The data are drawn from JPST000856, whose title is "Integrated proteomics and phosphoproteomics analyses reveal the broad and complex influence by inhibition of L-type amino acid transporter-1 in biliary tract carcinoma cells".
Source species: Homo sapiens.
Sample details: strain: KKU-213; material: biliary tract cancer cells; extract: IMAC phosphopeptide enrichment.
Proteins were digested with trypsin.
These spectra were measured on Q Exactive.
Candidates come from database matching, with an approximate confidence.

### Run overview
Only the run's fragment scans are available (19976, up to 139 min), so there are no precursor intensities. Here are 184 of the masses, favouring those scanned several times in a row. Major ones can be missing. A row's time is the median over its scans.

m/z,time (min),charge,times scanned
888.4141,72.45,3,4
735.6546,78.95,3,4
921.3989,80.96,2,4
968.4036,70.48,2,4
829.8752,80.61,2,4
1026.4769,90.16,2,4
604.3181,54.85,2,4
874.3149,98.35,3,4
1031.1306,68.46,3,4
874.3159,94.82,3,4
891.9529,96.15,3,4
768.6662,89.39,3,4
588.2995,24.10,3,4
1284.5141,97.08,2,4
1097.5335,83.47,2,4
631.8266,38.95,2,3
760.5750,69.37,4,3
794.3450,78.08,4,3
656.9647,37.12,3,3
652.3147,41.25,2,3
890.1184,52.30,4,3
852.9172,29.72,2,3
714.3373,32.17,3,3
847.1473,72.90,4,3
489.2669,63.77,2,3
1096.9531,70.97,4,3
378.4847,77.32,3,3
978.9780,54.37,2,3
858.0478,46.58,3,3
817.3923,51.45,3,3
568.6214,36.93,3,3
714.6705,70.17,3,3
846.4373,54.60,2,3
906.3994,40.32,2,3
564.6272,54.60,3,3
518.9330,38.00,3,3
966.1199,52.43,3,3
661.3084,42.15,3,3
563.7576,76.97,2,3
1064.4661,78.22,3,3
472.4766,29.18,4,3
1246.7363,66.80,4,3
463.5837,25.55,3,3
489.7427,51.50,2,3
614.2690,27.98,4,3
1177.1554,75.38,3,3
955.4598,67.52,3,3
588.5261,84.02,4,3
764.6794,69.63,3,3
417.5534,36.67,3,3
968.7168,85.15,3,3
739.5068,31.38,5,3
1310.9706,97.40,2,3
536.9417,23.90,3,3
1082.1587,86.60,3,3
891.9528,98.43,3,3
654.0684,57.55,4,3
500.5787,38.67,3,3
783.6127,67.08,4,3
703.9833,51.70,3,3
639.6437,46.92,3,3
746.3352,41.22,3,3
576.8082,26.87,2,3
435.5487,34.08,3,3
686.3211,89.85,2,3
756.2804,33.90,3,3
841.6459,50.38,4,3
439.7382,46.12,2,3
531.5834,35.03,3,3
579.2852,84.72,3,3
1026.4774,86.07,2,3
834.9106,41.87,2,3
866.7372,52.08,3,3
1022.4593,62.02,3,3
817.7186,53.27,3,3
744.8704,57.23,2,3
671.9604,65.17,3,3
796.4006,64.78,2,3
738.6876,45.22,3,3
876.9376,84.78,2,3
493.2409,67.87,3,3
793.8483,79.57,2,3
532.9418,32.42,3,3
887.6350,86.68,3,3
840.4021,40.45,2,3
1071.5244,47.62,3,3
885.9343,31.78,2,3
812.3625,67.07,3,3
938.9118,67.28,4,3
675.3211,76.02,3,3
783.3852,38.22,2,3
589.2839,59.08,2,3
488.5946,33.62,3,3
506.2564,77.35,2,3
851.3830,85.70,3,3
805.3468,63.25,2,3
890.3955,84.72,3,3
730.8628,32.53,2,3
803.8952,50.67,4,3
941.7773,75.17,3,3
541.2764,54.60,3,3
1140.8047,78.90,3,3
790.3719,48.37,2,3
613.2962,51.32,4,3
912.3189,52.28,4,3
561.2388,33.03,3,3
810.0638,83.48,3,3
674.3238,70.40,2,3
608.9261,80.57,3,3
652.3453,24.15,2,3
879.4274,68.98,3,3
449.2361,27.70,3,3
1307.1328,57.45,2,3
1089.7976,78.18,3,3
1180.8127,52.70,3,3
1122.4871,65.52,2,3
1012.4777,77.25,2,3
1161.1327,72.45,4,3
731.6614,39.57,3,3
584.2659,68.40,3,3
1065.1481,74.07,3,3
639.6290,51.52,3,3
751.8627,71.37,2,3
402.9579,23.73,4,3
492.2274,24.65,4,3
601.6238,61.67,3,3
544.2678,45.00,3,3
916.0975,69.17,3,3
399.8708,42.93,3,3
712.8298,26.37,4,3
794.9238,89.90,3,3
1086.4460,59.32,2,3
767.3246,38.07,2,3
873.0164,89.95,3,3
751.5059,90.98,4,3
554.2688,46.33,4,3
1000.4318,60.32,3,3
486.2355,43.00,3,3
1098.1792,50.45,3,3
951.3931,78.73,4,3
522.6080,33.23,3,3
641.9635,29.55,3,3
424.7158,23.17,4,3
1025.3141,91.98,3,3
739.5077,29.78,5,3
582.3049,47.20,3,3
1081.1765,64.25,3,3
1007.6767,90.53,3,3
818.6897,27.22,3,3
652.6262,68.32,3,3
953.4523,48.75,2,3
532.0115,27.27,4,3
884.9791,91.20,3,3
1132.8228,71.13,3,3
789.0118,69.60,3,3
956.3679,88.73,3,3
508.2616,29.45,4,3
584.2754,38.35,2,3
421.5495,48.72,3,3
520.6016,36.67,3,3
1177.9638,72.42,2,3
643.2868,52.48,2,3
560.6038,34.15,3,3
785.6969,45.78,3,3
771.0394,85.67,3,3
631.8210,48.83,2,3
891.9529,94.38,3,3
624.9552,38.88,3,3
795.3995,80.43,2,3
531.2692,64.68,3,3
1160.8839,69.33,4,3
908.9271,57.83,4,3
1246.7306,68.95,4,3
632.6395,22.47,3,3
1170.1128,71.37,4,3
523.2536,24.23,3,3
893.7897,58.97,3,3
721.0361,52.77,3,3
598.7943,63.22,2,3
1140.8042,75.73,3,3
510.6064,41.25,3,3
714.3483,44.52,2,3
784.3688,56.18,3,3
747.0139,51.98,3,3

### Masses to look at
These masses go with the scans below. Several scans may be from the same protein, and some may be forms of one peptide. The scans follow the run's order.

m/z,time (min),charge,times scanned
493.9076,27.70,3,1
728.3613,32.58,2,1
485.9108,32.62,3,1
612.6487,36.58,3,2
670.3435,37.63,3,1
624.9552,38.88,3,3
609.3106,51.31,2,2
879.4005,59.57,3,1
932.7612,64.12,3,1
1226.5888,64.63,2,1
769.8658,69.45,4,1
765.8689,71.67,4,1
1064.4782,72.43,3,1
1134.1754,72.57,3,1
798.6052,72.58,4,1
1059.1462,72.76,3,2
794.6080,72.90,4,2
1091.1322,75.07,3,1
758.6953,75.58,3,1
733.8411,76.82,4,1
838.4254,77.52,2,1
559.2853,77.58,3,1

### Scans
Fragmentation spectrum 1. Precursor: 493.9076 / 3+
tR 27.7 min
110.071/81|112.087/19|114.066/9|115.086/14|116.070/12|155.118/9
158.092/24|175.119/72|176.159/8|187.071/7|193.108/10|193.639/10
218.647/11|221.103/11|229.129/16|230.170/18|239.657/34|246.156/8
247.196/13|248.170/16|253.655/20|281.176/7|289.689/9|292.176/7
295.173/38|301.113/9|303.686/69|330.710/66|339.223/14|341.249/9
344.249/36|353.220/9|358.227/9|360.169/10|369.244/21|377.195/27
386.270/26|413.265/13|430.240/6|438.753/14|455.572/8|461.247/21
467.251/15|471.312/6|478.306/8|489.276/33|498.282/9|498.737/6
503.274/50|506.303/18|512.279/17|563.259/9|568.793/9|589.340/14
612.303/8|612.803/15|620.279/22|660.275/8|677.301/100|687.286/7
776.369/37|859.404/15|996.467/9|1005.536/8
Best candidate: [TMT6plex]-RHT[Phospho]VGGGEMAR
Match confidence: 0.99
What each peak is: 110.071 Imm-H, 112.087 Imm-R-NH3, 158.092 y1-NH3, 175.119 y1, 187.071 int(GE), 193.639 b1++, 229.129 y2-NH3, 230.170 tag ion, 246.156 y2, 253.655 b2-NH3++, 301.113 int(GGGE), 303.686 b3-H3PO4++, 353.220 b4-H3PO4++, 360.169 y3-NH3, 377.195 y3, 386.270 b1, 438.753 b7-H3PO4++, 461.247 prec-H3PO4+++, 498.737 y10-H3PO4++, 503.274 b8-H3PO4++, 506.303 b2-NH3, 563.259 y5, 568.793 b9-H3PO4++, 620.279 y6, 660.275 y7-NH3, 677.301 y7, 776.369 y8, 859.404 y9-H3PO4, 996.467 y10-H3PO4, 1005.536 b8-H3PO4

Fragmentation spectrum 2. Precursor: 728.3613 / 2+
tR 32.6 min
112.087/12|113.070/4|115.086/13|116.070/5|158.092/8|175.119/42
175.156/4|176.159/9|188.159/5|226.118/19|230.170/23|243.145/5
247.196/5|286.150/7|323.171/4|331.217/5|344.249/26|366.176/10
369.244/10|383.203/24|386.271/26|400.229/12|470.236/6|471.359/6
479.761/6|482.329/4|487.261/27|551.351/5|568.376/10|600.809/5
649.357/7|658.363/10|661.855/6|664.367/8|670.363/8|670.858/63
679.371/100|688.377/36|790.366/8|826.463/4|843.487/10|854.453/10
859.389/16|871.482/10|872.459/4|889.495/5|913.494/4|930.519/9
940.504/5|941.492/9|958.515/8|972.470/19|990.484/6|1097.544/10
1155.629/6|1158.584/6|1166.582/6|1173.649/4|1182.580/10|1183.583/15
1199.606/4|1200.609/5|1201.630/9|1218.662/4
Best candidate: [TMT6plex]-RLS[Phospho]SSESPQR
Match confidence: 0.90
Other possibilities: [TMT6plex]-RLSSS[Phospho]ESPQR (prob. 0.05)
What each peak is for the first candidate: 112.087 Imm-R-NH3, 158.092 y1-NH3, 175.119 y1, 226.118 int(PQ), 230.170 tag ion, 286.150 y2-NH3, 383.203 y3-NH3, 386.271 b1, 400.229 y3, 470.236 y4-NH3, 471.359 a2, 479.761 b7-H3PO4++, 482.329 b2-NH3, 487.261 y4, 568.376 b3-H3PO4, 679.371 prec-H3PO4++, 790.366 y7, 859.389 y8-H3PO4, 871.482 b6-H3PO4, 958.515 b7-H3PO4, 972.470 y9-H3PO4

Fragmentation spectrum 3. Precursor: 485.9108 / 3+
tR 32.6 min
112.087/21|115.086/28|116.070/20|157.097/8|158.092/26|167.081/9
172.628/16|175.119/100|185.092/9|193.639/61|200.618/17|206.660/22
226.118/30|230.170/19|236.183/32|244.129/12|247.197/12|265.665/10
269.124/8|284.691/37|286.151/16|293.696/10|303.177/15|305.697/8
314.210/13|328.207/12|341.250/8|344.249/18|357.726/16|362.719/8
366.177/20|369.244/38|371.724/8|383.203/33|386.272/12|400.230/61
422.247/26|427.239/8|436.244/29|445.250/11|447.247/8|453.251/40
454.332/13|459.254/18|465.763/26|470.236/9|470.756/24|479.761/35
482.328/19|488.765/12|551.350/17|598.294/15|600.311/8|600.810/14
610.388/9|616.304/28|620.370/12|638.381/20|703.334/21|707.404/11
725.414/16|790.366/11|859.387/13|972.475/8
Same neutral mass as scan 2, at another charge and at about the same time. Shared peaks include scan 2's b1, y1, y3 and y7.
Best candidate: [TMT6plex]-RLS[Phospho]SSESPQR
Match confidence: 0.90
Other possibilities: [TMT6plex]-RLSS[Phospho]SESPQR (prob. 0.05)
What each peak is for the first candidate: 112.087 Imm-R-NH3, 157.097 int(SP-CO), 158.092 y1-NH3, 167.081 int(SP-H2O), 175.119 y1, 185.092 int(SP), 193.639 b1++, 200.618 y3++, 226.118 int(PQ), 230.170 tag ion, 284.691 b3-H3PO4++, 286.151 y2-NH3, 303.177 y2, 328.207 b4-H3PO4++, 371.724 b5-H3PO4++, 383.203 y3-NH3, 386.272 b1, 400.230 y3, 436.244 b6-H3PO4++, 453.251 prec-H3PO4+++, 470.236 y4-NH3, 479.761 b7-H3PO4++, 482.328 b2-NH3, 598.294 y5-H2O, 616.304 y5, 703.334 y6, 790.366 y7, 859.387 y8-H3PO4, 972.475 y9-H3PO4

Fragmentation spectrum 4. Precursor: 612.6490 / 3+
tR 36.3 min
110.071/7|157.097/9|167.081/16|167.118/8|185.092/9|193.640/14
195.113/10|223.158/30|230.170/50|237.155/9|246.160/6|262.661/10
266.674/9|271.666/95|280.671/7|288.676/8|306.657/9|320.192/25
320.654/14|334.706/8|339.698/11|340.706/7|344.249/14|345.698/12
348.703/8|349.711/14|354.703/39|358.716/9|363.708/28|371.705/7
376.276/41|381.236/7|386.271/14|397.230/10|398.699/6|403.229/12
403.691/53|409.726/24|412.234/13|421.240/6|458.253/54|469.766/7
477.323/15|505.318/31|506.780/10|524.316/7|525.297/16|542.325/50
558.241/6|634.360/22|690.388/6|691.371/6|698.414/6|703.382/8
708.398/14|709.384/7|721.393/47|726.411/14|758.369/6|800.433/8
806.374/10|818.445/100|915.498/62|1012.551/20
Best candidate: [TMT6plex]-RSS[Phospho]PSPPPSEEK[TMT6plex]
Match confidence: 0.95
What each peak is: 157.097 int(PS-CO), 167.081 int(PS-H2O), 167.118 int(PP-CO), 185.092 int(PS), 193.640 b1++, 195.113 int(PP), 230.170 tag ion, 237.155 b2++, 271.666 b3-H3PO4++, 320.192 b4-H3PO4++, 320.654 b3++, 363.708 b5-H3PO4++, 376.276 y1, 386.271 b1, 403.691 b5-H2O++, 409.726 y5++, 412.234 b6-H3PO4++, 458.253 y6++, 505.318 y2, 506.780 y7++, 542.325 b3-H3PO4, 634.360 y3, 703.382 y4-H2O, 721.393 y4, 726.411 b5-H3PO4, 800.433 y5-H2O, 806.374 b5-H2O, 818.445 y5, 915.498 y6, 1012.551 y7

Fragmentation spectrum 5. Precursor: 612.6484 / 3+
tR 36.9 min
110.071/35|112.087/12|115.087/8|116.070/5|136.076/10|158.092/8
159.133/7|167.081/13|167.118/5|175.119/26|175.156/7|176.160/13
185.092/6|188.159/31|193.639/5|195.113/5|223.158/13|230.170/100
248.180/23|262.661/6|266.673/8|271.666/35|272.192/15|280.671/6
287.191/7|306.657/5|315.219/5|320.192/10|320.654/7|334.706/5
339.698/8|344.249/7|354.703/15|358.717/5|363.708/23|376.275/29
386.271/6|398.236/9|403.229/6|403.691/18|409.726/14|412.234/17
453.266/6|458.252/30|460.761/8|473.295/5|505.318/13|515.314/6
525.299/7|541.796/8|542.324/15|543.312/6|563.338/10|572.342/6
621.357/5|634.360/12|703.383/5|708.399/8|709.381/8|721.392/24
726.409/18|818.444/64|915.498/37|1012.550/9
The same precursor as scan 4. The peaks in common include that scan's y2, y3, y4, y5, y5++, y6, y6++ and y7.
Best candidate: [TMT6plex]-RSS[Phospho]PSPPPSEEK[TMT6plex]
Match confidence: 0.95
What each peak is: 112.087 Imm-R-NH3, 167.081 int(PS-H2O), 167.118 int(PP-CO), 185.092 int(PS), 193.639 b1++, 195.113 int(PP), 230.170 tag ion, 271.666 b3-H3PO4++, 320.192 b4-H3PO4++, 320.654 b3++, 363.708 b5-H3PO4++, 376.275 y1, 386.271 b1, 403.691 b5-H2O++, 409.726 y5++, 412.234 b6-H3PO4++, 458.252 y6++, 460.761 b7-H3PO4++, 505.318 y2, 542.324 b3-H3PO4, 634.360 y3, 703.383 y4-H2O, 721.392 y4, 726.409 b5-H3PO4, 818.444 y5, 915.498 y6, 1012.550 y7

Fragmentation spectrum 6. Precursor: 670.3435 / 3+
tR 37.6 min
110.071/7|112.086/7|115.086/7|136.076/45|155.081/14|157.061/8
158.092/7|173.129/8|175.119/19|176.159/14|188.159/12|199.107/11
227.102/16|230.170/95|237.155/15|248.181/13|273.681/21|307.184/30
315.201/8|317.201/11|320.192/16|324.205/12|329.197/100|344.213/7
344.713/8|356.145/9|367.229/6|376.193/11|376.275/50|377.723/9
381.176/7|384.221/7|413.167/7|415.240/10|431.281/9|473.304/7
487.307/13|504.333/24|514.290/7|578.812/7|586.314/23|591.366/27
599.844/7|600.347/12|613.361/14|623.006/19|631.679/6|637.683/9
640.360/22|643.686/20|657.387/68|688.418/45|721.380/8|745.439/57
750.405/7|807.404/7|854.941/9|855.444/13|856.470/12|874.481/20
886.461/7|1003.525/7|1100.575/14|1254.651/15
Best candidate: [TMT6plex]-SRTT[Phospho]PGPEEGPSQK[TMT6plex]
Match confidence: 0.85
Other possibilities: [TMT6plex]-SRT[Phospho]TPGPEEGPSQK[TMT6plex] (prob. 0.10)
What each peak is for the first candidate: 112.086 Imm-R-NH3, 155.081 int(PG), 199.107 int(PE-CO), 227.102 int(PE), 230.170 tag ion, 237.155 b2++, 317.201 b1, 329.197 b4-H3PO4++, 344.713 y4++, 356.145 int(PEE), 376.275 y1, 377.723 b5-H3PO4++, 381.176 int(PGPE), 413.167 int(GPEE), 473.304 b2, 487.307 y2-NH3, 504.333 y2, 591.366 y3, 637.683 prec-H3PO4+++, 657.387 b4-H3PO4, 688.418 y4, 745.439 y5, 856.470 y6-H2O, 874.481 y6, 1003.525 y7, 1100.575 y8, 1254.651 y10

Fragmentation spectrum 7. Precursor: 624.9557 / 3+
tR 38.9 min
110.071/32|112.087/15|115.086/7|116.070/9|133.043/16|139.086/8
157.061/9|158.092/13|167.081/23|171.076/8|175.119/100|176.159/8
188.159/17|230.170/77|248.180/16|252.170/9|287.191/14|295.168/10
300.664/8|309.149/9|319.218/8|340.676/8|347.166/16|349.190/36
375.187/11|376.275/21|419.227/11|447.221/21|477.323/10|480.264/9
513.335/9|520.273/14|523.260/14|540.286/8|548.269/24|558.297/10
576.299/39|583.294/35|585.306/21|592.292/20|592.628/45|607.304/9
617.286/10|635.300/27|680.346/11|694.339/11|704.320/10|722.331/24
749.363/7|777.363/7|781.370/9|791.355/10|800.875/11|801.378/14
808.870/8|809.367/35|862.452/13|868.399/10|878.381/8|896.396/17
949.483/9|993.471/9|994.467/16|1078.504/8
Best candidate: [TMT6plex]-GC[Carbamidomethyl]TSSSSLS[Phospho]PPRGDR
Match confidence: 0.98
What each peak is: 112.087 Imm-R-NH3, 133.043 Imm-C(cam), 158.092 y1-NH3, 175.119 y1, 230.170 tag ion, 287.191 b1, 300.664 y5++, 340.676 y6-NH3++, 347.166 y3, 349.190 y6++, 375.187 int(SSSL), 419.227 a2, 447.221 b2, 520.273 a3, 523.260 int(PPRGD), 548.269 b3, 583.294 y5-NH3, 592.292 prec-H3PO4+++, 607.304 a4, 617.286 b4-H2O, 635.300 b4, 680.346 y6-NH3, 694.339 a5, 704.320 b5-H2O, 722.331 b5, 781.370 a6, 791.355 b6-H2O, 800.875 b14-H3PO4++, 801.378 b14-H3PO4++ isotope, 809.367 b6, 868.399 a7, 878.381 b7-H2O, 896.396 b7, 1078.504 b9-H3PO4

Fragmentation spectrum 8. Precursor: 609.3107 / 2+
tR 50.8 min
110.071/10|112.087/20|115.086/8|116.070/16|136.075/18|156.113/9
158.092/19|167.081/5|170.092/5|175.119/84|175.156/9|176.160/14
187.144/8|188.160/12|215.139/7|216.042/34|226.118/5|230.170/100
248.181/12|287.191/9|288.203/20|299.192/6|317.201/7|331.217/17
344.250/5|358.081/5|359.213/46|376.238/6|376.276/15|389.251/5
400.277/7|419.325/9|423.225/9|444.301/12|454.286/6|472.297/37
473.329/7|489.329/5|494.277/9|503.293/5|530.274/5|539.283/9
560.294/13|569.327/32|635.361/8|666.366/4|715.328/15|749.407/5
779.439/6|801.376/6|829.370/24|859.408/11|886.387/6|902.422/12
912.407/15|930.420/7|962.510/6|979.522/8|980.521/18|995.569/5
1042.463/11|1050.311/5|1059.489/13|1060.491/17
Best candidate: [TMT6plex]-ELY[Phospho]NTIR
Match confidence: 0.75
Other possibilities: [TMT6plex]-EIY[Phospho]NTIR (prob. 0.20)
What each peak is for the first candidate: 112.087 Imm-R-NH3, 136.075 Imm-Y, 158.092 y1-NH3, 175.119 y1, 216.042 Imm-Y(ph), 230.170 tag ion, 288.203 y2, 331.217 a1, 359.213 b1, 389.251 y3, 444.301 a2, 454.286 b2-H2O, 472.297 b2, 503.293 y4, 715.328 b3, 801.376 a4, 829.370 b4, 859.408 y6, 902.422 a5, 912.407 b5-H2O, 930.420 b5

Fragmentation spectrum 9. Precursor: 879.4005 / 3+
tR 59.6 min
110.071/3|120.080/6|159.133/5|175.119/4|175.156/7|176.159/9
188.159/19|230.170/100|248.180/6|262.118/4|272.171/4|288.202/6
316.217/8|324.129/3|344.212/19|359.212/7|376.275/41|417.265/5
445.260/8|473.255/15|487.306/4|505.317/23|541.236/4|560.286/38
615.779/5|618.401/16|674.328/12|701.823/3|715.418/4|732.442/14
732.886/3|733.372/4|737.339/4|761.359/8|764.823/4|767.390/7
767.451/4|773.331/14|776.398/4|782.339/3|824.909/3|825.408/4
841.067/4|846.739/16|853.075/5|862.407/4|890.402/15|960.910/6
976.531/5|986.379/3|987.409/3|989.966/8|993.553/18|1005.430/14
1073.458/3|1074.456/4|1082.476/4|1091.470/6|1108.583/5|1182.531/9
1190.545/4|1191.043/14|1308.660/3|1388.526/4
Best candidate: [TMT6plex]-NTDNSEDS[Phospho]RAEDNFNLEK[TMT6plex]
Match confidence: 0.99
What each peak is: 120.080 Imm-F, 230.170 tag ion, 262.118 int(NF), 316.217 a1, 344.212 b1, 376.275 y1, 417.265 a2, 445.260 b2, 487.306 y2-H2O, 505.317 y2, 560.286 b3, 615.779 b9-H3PO4++, 618.401 y3, 674.328 b4, 715.418 y4-NH3, 732.442 y4, 732.886 y10++, 761.359 b5, 767.390 y11-H3PO4++, 773.331 b12-H3PO4++, 824.909 y12-H3PO4++, 825.408 y12-H3PO4++ isotope, 846.739 prec-H3PO4+++, 862.407 a6, 890.402 b6, 960.910 b15-H3PO4++, 976.531 y6-NH3, 989.966 y15-H3PO4++, 993.553 y6, 1005.430 b7, 1074.456 b8-H3PO4, 1108.583 y7, 1308.660 y9

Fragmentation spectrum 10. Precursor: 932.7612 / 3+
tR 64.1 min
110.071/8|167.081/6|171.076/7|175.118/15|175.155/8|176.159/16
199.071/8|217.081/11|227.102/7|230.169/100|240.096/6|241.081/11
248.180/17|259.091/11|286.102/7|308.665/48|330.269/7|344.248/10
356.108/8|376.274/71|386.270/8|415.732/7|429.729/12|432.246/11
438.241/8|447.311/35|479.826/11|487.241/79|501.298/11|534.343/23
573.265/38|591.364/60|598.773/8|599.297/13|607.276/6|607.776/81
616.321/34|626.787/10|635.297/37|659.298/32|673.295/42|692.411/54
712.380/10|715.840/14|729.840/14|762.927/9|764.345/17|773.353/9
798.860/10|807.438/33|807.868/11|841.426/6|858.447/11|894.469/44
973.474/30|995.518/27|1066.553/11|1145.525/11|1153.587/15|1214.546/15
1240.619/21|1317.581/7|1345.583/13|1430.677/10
Best candidate: [TMT6plex]-RDDIEDGDS[Phospho]MISSATSDTGSAK[TMT6plex]
Match confidence: 0.99
What each peak is: 199.071 int(DT-H2O), 217.081 int(DT), 230.169 tag ion, 308.665 b3++, 376.274 y1, 386.270 b1, 429.729 b5++, 447.311 y2, 487.241 b6++, 501.298 b2, 534.343 y3, 573.265 b8++, 591.364 y4, 599.297 b3-NH3, 607.776 b9-H3PO4++, 616.321 b3, 673.295 b10-H3PO4++, 692.411 y5, 712.380 b4-NH3, 729.840 b11-H3PO4++, 773.353 b12-H3PO4++, 807.438 y6, 841.426 b5-NH3, 858.447 b5, 894.469 y7, 973.474 b6, 995.518 y8, 1066.553 y9, 1145.525 b8, 1153.587 y10, 1214.546 b9-H3PO4, 1240.619 y11, 1345.583 b10-H3PO4

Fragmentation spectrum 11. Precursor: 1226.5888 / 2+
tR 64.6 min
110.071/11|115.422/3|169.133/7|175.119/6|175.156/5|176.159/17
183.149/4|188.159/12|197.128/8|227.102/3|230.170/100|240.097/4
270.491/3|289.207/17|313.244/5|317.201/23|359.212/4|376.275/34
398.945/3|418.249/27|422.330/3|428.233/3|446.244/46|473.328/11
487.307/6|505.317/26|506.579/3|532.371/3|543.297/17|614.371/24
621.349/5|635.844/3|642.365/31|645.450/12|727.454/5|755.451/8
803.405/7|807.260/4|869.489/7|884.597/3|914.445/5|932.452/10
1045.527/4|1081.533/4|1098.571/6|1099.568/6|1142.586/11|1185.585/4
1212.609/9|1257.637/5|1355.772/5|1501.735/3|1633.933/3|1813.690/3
Best candidate: [TMT6plex]-SEPVINNDNPLES[Phospho]NDEK[TMT6plex]
Match confidence: 0.99
What each peak is: 169.133 int(PV-CO), 197.128 int(PV), 227.102 int(EP), 230.170 tag ion, 289.207 a1, 317.201 b1, 376.275 y1, 418.249 a2, 428.233 b2-H2O, 446.244 b2, 487.307 y2-H2O, 505.317 y2, 543.297 b3, 614.371 a4, 642.365 b4, 727.454 a5, 755.451 b5, 803.405 y5-H3PO4, 869.489 b6, 932.452 y6-H3PO4, 1045.527 y7-H3PO4, 1081.533 b8-NH3, 1098.571 b8, 1099.568 b8 isotope, 1142.586 y8-H3PO4, 1212.609 b9

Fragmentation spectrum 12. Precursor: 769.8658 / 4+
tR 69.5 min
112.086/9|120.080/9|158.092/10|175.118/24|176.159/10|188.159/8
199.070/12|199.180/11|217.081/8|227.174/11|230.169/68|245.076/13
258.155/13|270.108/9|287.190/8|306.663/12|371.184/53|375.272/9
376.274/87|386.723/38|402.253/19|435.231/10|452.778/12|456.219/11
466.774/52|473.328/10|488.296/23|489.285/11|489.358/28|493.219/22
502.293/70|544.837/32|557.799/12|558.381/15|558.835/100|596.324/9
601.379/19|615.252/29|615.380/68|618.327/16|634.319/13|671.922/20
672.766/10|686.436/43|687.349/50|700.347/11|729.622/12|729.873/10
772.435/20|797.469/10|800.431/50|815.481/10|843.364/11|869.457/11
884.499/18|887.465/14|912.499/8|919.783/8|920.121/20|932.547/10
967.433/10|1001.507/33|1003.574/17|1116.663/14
Best candidate: [TMT6plex]-SK[TMT6plex]EEAIIIVEDEDEDERES[Phospho]M[Oxidation]R
Match confidence: 0.90
What each peak is: 112.086 Imm-R-NH3, 158.092 y1-NH3, 175.118 y1, 230.169 tag ion, 245.076 y3++, 258.155 y2-CH4SO, 402.253 b3++, 466.774 b4++, 502.293 b5++, 558.835 b6++, 615.380 b7++, 671.922 b8++, 932.547 b4, 1003.574 b5, 1116.663 b6

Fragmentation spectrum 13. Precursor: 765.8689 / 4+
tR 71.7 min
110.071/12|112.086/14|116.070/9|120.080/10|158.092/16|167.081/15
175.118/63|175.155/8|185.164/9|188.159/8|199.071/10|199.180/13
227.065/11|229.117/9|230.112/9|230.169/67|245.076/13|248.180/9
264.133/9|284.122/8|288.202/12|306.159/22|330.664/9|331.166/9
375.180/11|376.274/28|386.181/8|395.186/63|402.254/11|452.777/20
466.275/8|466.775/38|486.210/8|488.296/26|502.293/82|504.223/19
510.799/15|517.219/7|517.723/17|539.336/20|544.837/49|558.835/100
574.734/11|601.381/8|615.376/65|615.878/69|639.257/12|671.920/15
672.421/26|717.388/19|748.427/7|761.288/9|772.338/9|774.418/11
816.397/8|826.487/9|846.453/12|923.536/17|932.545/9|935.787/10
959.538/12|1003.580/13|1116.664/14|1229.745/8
Relative to scan 12, this peptide measures about 15.99 Da lighter. The peaks in common include that scan's b4++, b5, b5++, b6, b6++, b7++, b8++ and y1.
Best candidate: [TMT6plex]-SK[TMT6plex]EEAIIIVEDEDEDERES[Phospho]MR
Match confidence: 0.99
What each peak is: 112.086 Imm-R-NH3, 158.092 y1-NH3, 175.118 y1, 227.065 int(ED-H2O), 229.117 int(VE), 230.169 tag ion, 245.076 int(ED), 306.159 y2, 330.664 y5-H3PO4++, 375.180 y3-H3PO4, 395.186 y6-H3PO4++, 402.254 b3++, 466.775 b4++, 502.293 b5++, 504.223 y4-H3PO4, 517.219 y8-H3PO4++, 558.835 b6++, 574.734 y9-H3PO4++, 615.376 b7++, 615.878 b7++ isotope, 639.257 y10-H3PO4++, 671.920 b8++, 761.288 y12-H3PO4++, 932.545 b4, 1003.580 b5, 1116.664 b6, 1229.745 b7

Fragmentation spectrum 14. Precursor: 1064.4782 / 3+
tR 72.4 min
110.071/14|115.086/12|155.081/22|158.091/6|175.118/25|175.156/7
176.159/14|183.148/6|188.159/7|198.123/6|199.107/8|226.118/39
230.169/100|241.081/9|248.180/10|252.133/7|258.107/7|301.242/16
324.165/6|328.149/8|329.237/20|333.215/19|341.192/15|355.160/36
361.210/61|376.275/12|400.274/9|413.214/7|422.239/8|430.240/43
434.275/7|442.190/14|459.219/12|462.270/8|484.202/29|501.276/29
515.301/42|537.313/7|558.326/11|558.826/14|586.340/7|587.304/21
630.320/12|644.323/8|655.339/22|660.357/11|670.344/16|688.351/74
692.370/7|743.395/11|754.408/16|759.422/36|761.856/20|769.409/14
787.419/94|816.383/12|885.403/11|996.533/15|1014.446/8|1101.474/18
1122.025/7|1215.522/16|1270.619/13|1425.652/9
Best candidate: [TMT6plex]-MPETVPQEEM[Oxidation]PGPPLNSES[Phospho]GEEAPTGR
Match confidence: 0.95
What each peak is: 155.081 int(PG), 158.091 y1-NH3, 175.118 y1, 198.123 int(PQ-CO), 199.107 int(PT), 226.118 int(PQ), 230.169 tag ion, 252.133 int(PGP), 258.107 int(QE), 328.149 int(PET), 333.215 a1, 355.160 int(PQE), 361.210 b1, 413.214 y4-NH3, 422.239 int(PPLN), 430.240 y4, 462.270 int(PGPPL), 484.202 int(PQEE), 501.276 y5, 587.304 b3, 630.320 y6, 660.357 a4, 670.344 b4-H2O, 688.351 b4, 759.422 a5, 761.856 y15-H3PO4++, 769.409 b5-H2O, 787.419 b5, 816.383 y8, 885.403 y9-H3PO4, 1014.446 y10-H3PO4, 1101.474 y11-H3PO4, 1215.522 y12-H3PO4, 1270.619 b9, 1425.652 y14-H3PO4

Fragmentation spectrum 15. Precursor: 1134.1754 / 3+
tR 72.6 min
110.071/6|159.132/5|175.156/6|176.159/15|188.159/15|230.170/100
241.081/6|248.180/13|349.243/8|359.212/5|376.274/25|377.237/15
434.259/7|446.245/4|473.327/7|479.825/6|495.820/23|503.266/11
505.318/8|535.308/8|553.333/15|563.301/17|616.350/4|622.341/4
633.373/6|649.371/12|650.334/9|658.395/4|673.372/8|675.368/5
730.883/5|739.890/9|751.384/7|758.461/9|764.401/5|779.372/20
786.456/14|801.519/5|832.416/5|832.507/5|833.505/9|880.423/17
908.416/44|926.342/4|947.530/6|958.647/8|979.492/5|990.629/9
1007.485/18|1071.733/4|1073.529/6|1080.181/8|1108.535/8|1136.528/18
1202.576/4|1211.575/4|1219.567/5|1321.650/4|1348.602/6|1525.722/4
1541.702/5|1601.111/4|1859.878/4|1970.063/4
Best candidate: [TMT6plex]-FGESEEVEM[Oxidation]EVES[Phospho]DEEDDK[TMT6plex]QEK[TMT6plex]
Match confidence: 0.99
What each peak is: 230.170 tag ion, 349.243 a1, 376.274 y1, 377.237 b1, 434.259 b2, 495.820 y4++, 505.318 y2, 535.308 a3, 553.333 y5++, 563.301 b3, 616.350 y3-NH3, 622.341 a4, 633.373 y3, 650.334 b4, 675.368 y7++, 730.883 y8-H2O++, 739.890 y8++, 751.384 a5, 779.372 b5, 880.423 a6, 908.416 b6, 979.492 a7, 990.629 y4, 1007.485 b7, 1108.535 a8, 1136.528 b8, 1219.567 b9-CH4SO, 1348.602 b10-CH4SO

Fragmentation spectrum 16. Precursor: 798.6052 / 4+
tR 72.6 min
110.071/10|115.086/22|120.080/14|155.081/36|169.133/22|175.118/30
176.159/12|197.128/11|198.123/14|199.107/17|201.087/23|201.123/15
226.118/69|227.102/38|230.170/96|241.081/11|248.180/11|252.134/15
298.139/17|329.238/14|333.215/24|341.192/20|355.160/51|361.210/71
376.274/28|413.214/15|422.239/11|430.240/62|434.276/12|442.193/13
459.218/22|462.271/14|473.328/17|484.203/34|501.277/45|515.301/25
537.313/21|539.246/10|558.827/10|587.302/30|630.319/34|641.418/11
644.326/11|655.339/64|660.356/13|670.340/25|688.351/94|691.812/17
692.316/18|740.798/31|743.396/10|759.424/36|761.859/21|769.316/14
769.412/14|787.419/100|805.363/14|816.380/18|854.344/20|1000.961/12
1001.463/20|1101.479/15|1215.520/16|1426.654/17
Same neutral mass as scan 14, in a different charge state and at about the same time. Shared peaks include scan 14's b3, b4, b5, y1, y4, y5, y6 and y8.
Best candidate: [TMT6plex]-MPETVPQEEM[Oxidation]PGPPLNSES[Phospho]GEEAPTGR
Match confidence: 0.65
Other possibilities: [TMT6plex]-MPETVPQEEM[Oxidation]PGPPLNS[Phospho]ESGEEAPTGR (prob. 0.25)
What each peak is for the first candidate: 175.118 y1, 230.170 tag ion, 252.134 int(PGP), 298.139 int(EAP), 333.215 a1, 355.160 int(PQE), 361.210 b1, 413.214 y4-NH3, 422.239 int(PPLN), 430.240 y4, 462.271 int(PGPPL), 484.203 int(PQEE), 501.277 y5, 587.302 b3, 630.319 y6, 660.356 a4, 670.340 b4-H2O, 688.351 b4, 759.424 a5, 761.859 y15-H3PO4++, 769.412 b5-H2O, 787.419 b5, 816.380 y8, 1101.479 y11-H3PO4, 1215.520 y12-H3PO4

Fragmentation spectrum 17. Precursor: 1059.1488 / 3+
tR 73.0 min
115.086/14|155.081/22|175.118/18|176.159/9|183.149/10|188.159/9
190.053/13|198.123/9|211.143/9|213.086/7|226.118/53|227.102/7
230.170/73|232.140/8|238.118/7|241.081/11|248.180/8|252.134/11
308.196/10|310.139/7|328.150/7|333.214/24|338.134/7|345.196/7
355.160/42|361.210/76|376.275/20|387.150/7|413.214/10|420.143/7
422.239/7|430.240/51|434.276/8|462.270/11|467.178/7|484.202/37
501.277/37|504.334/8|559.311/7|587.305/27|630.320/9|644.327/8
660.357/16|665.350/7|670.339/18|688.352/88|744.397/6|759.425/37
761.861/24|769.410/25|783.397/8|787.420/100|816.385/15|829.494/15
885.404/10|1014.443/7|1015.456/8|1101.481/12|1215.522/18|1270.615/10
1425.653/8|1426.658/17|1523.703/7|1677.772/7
Against scan 14, the neutral mass is about 15.99 Da lighter. The peaks in common include scan 14's b4, b5, b9, y1, y4, y5, y6 and y8.
Best candidate: [TMT6plex]-MPETVPQEEMPGPPLNSES[Phospho]GEEAPTGR
Match confidence: 0.95
What each peak is: 155.081 int(PG), 175.118 y1, 183.149 int(PL-CO), 198.123 int(PQ-CO), 211.143 int(PL), 226.118 int(PQ), 227.102 int(PE), 230.170 tag ion, 232.140 y2, 252.134 int(PGP), 308.196 int(PPL), 310.139 int(PET-H2O), 328.150 int(PET), 333.214 a1, 355.160 int(PQE), 361.210 b1, 387.150 int(QEE), 413.214 y4-NH3, 422.239 int(PPLN), 430.240 y4, 462.270 int(PGPPL), 484.202 int(PQEE), 501.277 y5, 559.311 a3, 587.305 b3, 630.320 y6, 660.357 a4, 670.339 b4-H2O, 688.352 b4, 759.425 a5, 761.861 y15-H3PO4++, 769.410 b5-H2O, 787.420 b5, 816.385 y8, 885.404 y9-H3PO4, 1014.443 y10-H3PO4, 1015.456 y10-H3PO4 isotope, 1101.481 y11-H3PO4, 1215.522 y12-H3PO4, 1270.615 b9, 1425.653 y14-H3PO4

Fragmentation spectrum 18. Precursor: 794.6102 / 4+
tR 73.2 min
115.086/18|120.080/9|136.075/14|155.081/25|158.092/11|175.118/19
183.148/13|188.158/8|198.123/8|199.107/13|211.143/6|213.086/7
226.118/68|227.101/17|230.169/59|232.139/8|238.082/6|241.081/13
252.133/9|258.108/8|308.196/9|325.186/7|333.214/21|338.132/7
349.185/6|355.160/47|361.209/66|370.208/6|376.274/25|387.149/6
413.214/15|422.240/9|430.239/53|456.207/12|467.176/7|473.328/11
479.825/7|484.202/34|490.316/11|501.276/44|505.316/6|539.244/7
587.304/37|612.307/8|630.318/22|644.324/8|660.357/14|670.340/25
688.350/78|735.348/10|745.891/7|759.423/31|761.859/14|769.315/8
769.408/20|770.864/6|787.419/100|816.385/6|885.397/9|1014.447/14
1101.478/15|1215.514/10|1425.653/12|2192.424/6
The same neutral mass as scan 17, in a different charge state and at about the same time. Recurring here: scan 17's b4, b5, y1, y2, y4, y5, y6 and y8.
Best candidate: [TMT6plex]-MPETVPQEEMPGPPLNSES[Phospho]GEEAPTGR
Match confidence: 0.95
What each peak is: 155.081 int(PG), 158.092 y1-NH3, 175.118 y1, 183.148 int(PL-CO), 198.123 int(PQ-CO), 199.107 int(PT), 211.143 int(PL), 226.118 int(PQ), 227.101 int(PE), 230.169 tag ion, 232.139 y2, 252.133 int(PGP), 258.108 int(QE), 308.196 int(PPL), 325.186 int(VPQ), 333.214 a1, 349.185 int(PGPP), 355.160 int(PQE), 361.209 b1, 387.149 int(QEE), 413.214 y4-NH3, 422.240 int(PPLN), 430.239 y4, 484.202 int(PQEE), 501.276 y5, 587.304 b3, 612.307 y6-H2O, 630.318 y6, 660.357 a4, 670.340 b4-H2O, 688.350 b4, 759.423 a5, 761.859 y15-H3PO4++, 769.408 b5-H2O, 787.419 b5, 816.385 y8, 885.397 y9-H3PO4, 1014.447 y10-H3PO4, 1101.478 y11-H3PO4, 1215.514 y12-H3PO4, 1425.653 y14-H3PO4

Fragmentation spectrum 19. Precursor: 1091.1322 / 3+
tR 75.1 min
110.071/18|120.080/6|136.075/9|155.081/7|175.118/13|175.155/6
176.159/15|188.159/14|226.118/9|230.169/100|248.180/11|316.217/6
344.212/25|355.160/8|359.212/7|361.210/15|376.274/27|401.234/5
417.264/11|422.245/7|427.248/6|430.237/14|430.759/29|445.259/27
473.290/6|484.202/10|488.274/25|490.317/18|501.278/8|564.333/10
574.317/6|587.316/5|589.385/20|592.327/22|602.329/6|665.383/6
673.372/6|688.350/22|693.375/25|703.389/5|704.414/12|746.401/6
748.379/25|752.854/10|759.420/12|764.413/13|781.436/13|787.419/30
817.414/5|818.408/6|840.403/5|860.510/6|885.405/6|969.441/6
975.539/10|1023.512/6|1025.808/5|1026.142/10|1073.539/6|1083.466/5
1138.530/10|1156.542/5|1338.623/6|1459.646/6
Against scan 14, the neutral mass is about 79.96 Da heavier. Recurring here: that scan's b1, b4, b5, y1, y4 and y5.
Best candidate: [TMT6plex]-MPETVPQEEM[Oxidation]PGPPLNS[Phospho]ES[Phospho]GEEAPTGR
Match confidence: 0.90
What each peak is: 175.118 y1, 230.169 tag ion, 361.210 b1, 430.237 y4, 501.278 y5, 688.350 b4, 759.420 a5, 787.419 b5, 885.405 y9-H3PO4

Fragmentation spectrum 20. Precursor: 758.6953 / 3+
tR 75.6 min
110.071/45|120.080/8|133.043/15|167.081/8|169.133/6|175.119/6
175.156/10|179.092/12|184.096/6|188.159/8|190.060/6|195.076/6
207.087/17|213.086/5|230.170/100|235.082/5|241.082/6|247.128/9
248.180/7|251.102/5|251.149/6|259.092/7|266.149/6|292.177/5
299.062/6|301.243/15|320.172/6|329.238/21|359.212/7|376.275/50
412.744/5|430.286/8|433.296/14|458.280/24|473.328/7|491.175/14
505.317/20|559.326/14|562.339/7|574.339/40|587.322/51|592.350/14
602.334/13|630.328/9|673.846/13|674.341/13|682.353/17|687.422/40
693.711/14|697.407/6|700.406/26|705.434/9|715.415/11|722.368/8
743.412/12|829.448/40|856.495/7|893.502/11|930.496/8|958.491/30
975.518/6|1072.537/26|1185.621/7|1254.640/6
Best candidate: [TMT6plex]-VEELEENIS[Phospho]HLS[Phospho]EK[TMT6plex]
Match confidence: 0.99
What each peak is: 110.071 Imm-H, 230.170 tag ion, 241.082 int(EE-H2O), 251.149 int(HL), 259.092 int(EE), 301.243 a1, 329.238 b1, 376.275 y1, 412.744 y5-H3PO4++, 430.286 a2, 458.280 b2, 505.317 y2, 559.326 a3, 574.339 y3-H3PO4, 587.322 b3, 687.422 y4-H3PO4, 700.406 b4, 829.448 b5, 930.496 a6, 958.491 b6, 1072.537 b7, 1185.621 b8, 1254.640 b9-H3PO4

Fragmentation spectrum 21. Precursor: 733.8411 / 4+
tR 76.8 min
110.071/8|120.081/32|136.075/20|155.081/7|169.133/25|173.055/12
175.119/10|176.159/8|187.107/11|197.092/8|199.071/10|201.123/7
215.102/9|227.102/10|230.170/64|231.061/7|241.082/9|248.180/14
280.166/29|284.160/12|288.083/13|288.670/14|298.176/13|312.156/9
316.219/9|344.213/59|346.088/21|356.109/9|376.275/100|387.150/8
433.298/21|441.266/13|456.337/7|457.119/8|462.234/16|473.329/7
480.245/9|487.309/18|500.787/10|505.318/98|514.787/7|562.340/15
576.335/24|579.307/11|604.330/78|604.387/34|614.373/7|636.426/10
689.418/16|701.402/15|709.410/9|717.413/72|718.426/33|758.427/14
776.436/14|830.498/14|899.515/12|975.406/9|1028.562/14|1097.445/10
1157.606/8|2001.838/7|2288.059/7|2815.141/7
Best candidate: [TMT6plex]-NPYLLS[Phospho]EEEDDDVDGDVNVEK[TMT6plex]
Match confidence: 0.99
What each peak is: 136.075 Imm-Y, 173.055 int(DG), 187.107 int(DV-CO), 215.102 int(DV), 230.170 tag ion, 231.061 int(DD), 288.083 int(DGD), 316.219 a1, 344.213 b1, 346.088 int(DDD), 376.275 y1, 387.150 int(DVDG), 441.266 b2, 487.309 y2-H2O, 505.318 y2, 576.335 a3, 604.330 b3, 604.387 y3, 689.418 a4, 701.402 y4-NH3, 717.413 b4, 718.426 y4, 830.498 b5, 899.515 b6-H3PO4, 1028.562 b7-H3PO4, 1157.606 b8-H3PO4

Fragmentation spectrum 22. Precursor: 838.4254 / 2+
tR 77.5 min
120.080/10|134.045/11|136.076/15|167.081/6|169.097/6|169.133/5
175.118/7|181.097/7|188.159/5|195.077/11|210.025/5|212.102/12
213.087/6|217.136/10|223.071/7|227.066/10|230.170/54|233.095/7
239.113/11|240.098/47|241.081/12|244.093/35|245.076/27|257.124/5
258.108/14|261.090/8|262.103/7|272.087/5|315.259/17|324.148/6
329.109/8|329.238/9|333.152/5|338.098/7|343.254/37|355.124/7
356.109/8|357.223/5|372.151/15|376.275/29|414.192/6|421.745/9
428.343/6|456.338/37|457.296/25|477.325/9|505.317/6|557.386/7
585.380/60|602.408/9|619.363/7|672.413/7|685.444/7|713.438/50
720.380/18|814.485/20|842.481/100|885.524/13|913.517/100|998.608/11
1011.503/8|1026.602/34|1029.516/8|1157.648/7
Best candidate: [TMT6plex]-LLEQEALMEQQD
Match confidence: 0.99
What each peak is: 134.045 y1, 230.170 tag ion, 233.095 int(ME-CO), 240.098 int(EQ-H2O), 244.093 y2-H2O, 245.076 y2-NH3, 257.124 int(QQ), 258.108 int(EQ), 261.090 int(ME), 262.103 y2, 315.259 a1, 343.254 b1, 372.151 y3-H2O, 428.343 a2, 456.338 b2, 557.386 a3, 585.380 b3, 685.444 a4, 713.438 b4, 814.485 a5, 842.481 b5, 885.524 a6, 913.517 b6, 998.608 a7, 1026.602 b7, 1157.648 b8

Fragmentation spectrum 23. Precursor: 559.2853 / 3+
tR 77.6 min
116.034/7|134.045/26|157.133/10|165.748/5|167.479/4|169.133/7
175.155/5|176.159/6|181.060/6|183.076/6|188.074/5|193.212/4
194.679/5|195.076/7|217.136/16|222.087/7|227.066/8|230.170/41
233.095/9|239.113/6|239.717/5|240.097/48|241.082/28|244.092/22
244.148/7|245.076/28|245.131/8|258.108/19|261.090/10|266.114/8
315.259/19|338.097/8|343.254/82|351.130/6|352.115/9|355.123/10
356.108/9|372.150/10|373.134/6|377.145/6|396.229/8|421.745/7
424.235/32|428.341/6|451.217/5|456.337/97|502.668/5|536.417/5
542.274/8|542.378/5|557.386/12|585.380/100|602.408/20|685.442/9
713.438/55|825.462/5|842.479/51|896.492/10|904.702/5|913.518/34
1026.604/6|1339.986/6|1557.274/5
The same neutral mass as scan 22, in a different charge state and at about the same time. Shared peaks include scan 22's b1, b2, b3, b4, b5, b6, b7 and y1.
Best candidate: [TMT6plex]-LLEQEALMEQQD
Match confidence: 0.99
What each peak is: 116.034 y1-H2O, 134.045 y1, 217.136 int(LM-CO), 230.170 tag ion, 233.095 int(ME-CO), 240.097 int(EQ-H2O), 244.092 y2-H2O, 245.076 y2-NH3, 245.131 int(LM), 258.108 int(EQ), 261.090 int(ME), 315.259 a1, 343.254 b1, 372.150 y3-H2O, 373.134 y3-NH3, 428.341 a2, 456.337 b2, 557.386 a3, 585.380 b3, 685.442 a4, 713.438 b4, 825.462 b5-NH3, 842.479 b5, 896.492 b6-NH3, 913.518 b6, 1026.604 b7

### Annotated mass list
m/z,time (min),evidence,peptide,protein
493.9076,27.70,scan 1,[TMT6plex]-RHT[Phospho]VGGGEMAR,PRR14
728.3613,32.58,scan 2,[TMT6plex]-RLS[Phospho]SSESPQR (site uncertain),TSPYL2
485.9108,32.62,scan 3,[TMT6plex]-RLS[Phospho]SSESPQR (site uncertain),TSPYL2
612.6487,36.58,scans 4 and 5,[TMT6plex]-RSS[Phospho]PSPPPSEEK[TMT6plex],SNX11
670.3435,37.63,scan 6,[TMT6plex]-SRTT[Phospho]PGPEEGPSQK[TMT6plex] (site uncertain),PRR14
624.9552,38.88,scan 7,[TMT6plex]-GC[Carbamidomethyl]TSSSSLS[Phospho]PPRGDR,RNPC3
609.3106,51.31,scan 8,[TMT6plex]-ELY[Phospho]NTIR (I or L uncertain),PBRM1 (or a close relative)
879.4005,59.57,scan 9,[TMT6plex]-NTDNSEDS[Phospho]RAEDNFNLEK[TMT6plex],PBRM1
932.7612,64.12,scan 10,[TMT6plex]-RDDIEDGDS[Phospho]MISSATSDTGSAK[TMT6plex],PBRM1
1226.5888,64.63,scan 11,[TMT6plex]-SEPVINNDNPLES[Phospho]NDEK[TMT6plex],SP100
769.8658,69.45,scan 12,[TMT6plex]-SK[TMT6plex]EEAIIIVEDEDEDERES[Phospho]M[Oxidation]R,TSPYL2
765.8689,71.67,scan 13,[TMT6plex]-SK[TMT6plex]EEAIIIVEDEDEDERES[Phospho]MR,TSPYL2
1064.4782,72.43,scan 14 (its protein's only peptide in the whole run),[TMT6plex]-MPETVPQEEM[Oxidation]PGPPLNSES[Phospho]GEEAPTGR,POLR1G (rests on one peptide)
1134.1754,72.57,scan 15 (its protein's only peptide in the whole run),[TMT6plex]-FGESEEVEM[Oxidation]EVES[Phospho]DEEDDK[TMT6plex]QEK[TMT6plex],SF3A1 (rests on one peptide)
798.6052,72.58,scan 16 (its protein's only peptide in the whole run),[TMT6plex]-MPETVPQEEM[Oxidation]PGPPLNSES[Phospho]GEEAPTGR (site uncertain),POLR1G (rests on one peptide)
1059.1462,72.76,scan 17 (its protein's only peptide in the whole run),[TMT6plex]-MPETVPQEEMPGPPLNSES[Phospho]GEEAPTGR,POLR1G (rests on one peptide)
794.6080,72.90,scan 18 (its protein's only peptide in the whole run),[TMT6plex]-MPETVPQEEMPGPPLNSES[Phospho]GEEAPTGR,POLR1G (rests on one peptide)
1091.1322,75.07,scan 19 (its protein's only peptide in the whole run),[TMT6plex]-MPETVPQEEM[Oxidation]PGPPLNS[Phospho]ES[Phospho]GEEAPTGR,POLR1G (rests on one peptide)
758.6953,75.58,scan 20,[TMT6plex]-VEELEENIS[Phospho]HLS[Phospho]EK[TMT6plex],FMNL2
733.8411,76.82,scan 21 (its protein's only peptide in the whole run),[TMT6plex]-NPYLLS[Phospho]EEEDDDVDGDVNVEK[TMT6plex],NEMF (rests on one peptide)
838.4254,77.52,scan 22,[TMT6plex]-LLEQEALMEQQD,FMNL2
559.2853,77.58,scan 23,[TMT6plex]-LLEQEALMEQQD,FMNL2

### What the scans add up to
- Scans 1 and 6: 2 peptides of Proline-rich protein 14 (PRR14, Q9BWN1). These scans cover residues 131-144 and 361-371 of its 585 residues.
- Scans 2, 3, 12 and 13: 2 peptides of Testis-specific Y-encoded-like protein 2 (TSPYL2, Q9H2G4). These scans cover residues 14-23 and 164-184 of its 693 residues.
- Scans 8, 9 and 10: 3 peptides of Protein polybromo-1 (PBRM1, Q86U86). These scans cover residues 52-58, 490-511 and 1112-1129 of its 1689 residues. 1 of the peptides could also come from a close relative.
- Scans 20, 22 and 23: 2 peptides of Formin-like protein 2 (FMNL2, Q96PY5). These scans cover residues 395-408 and 1002-1013 of its 1086 residues.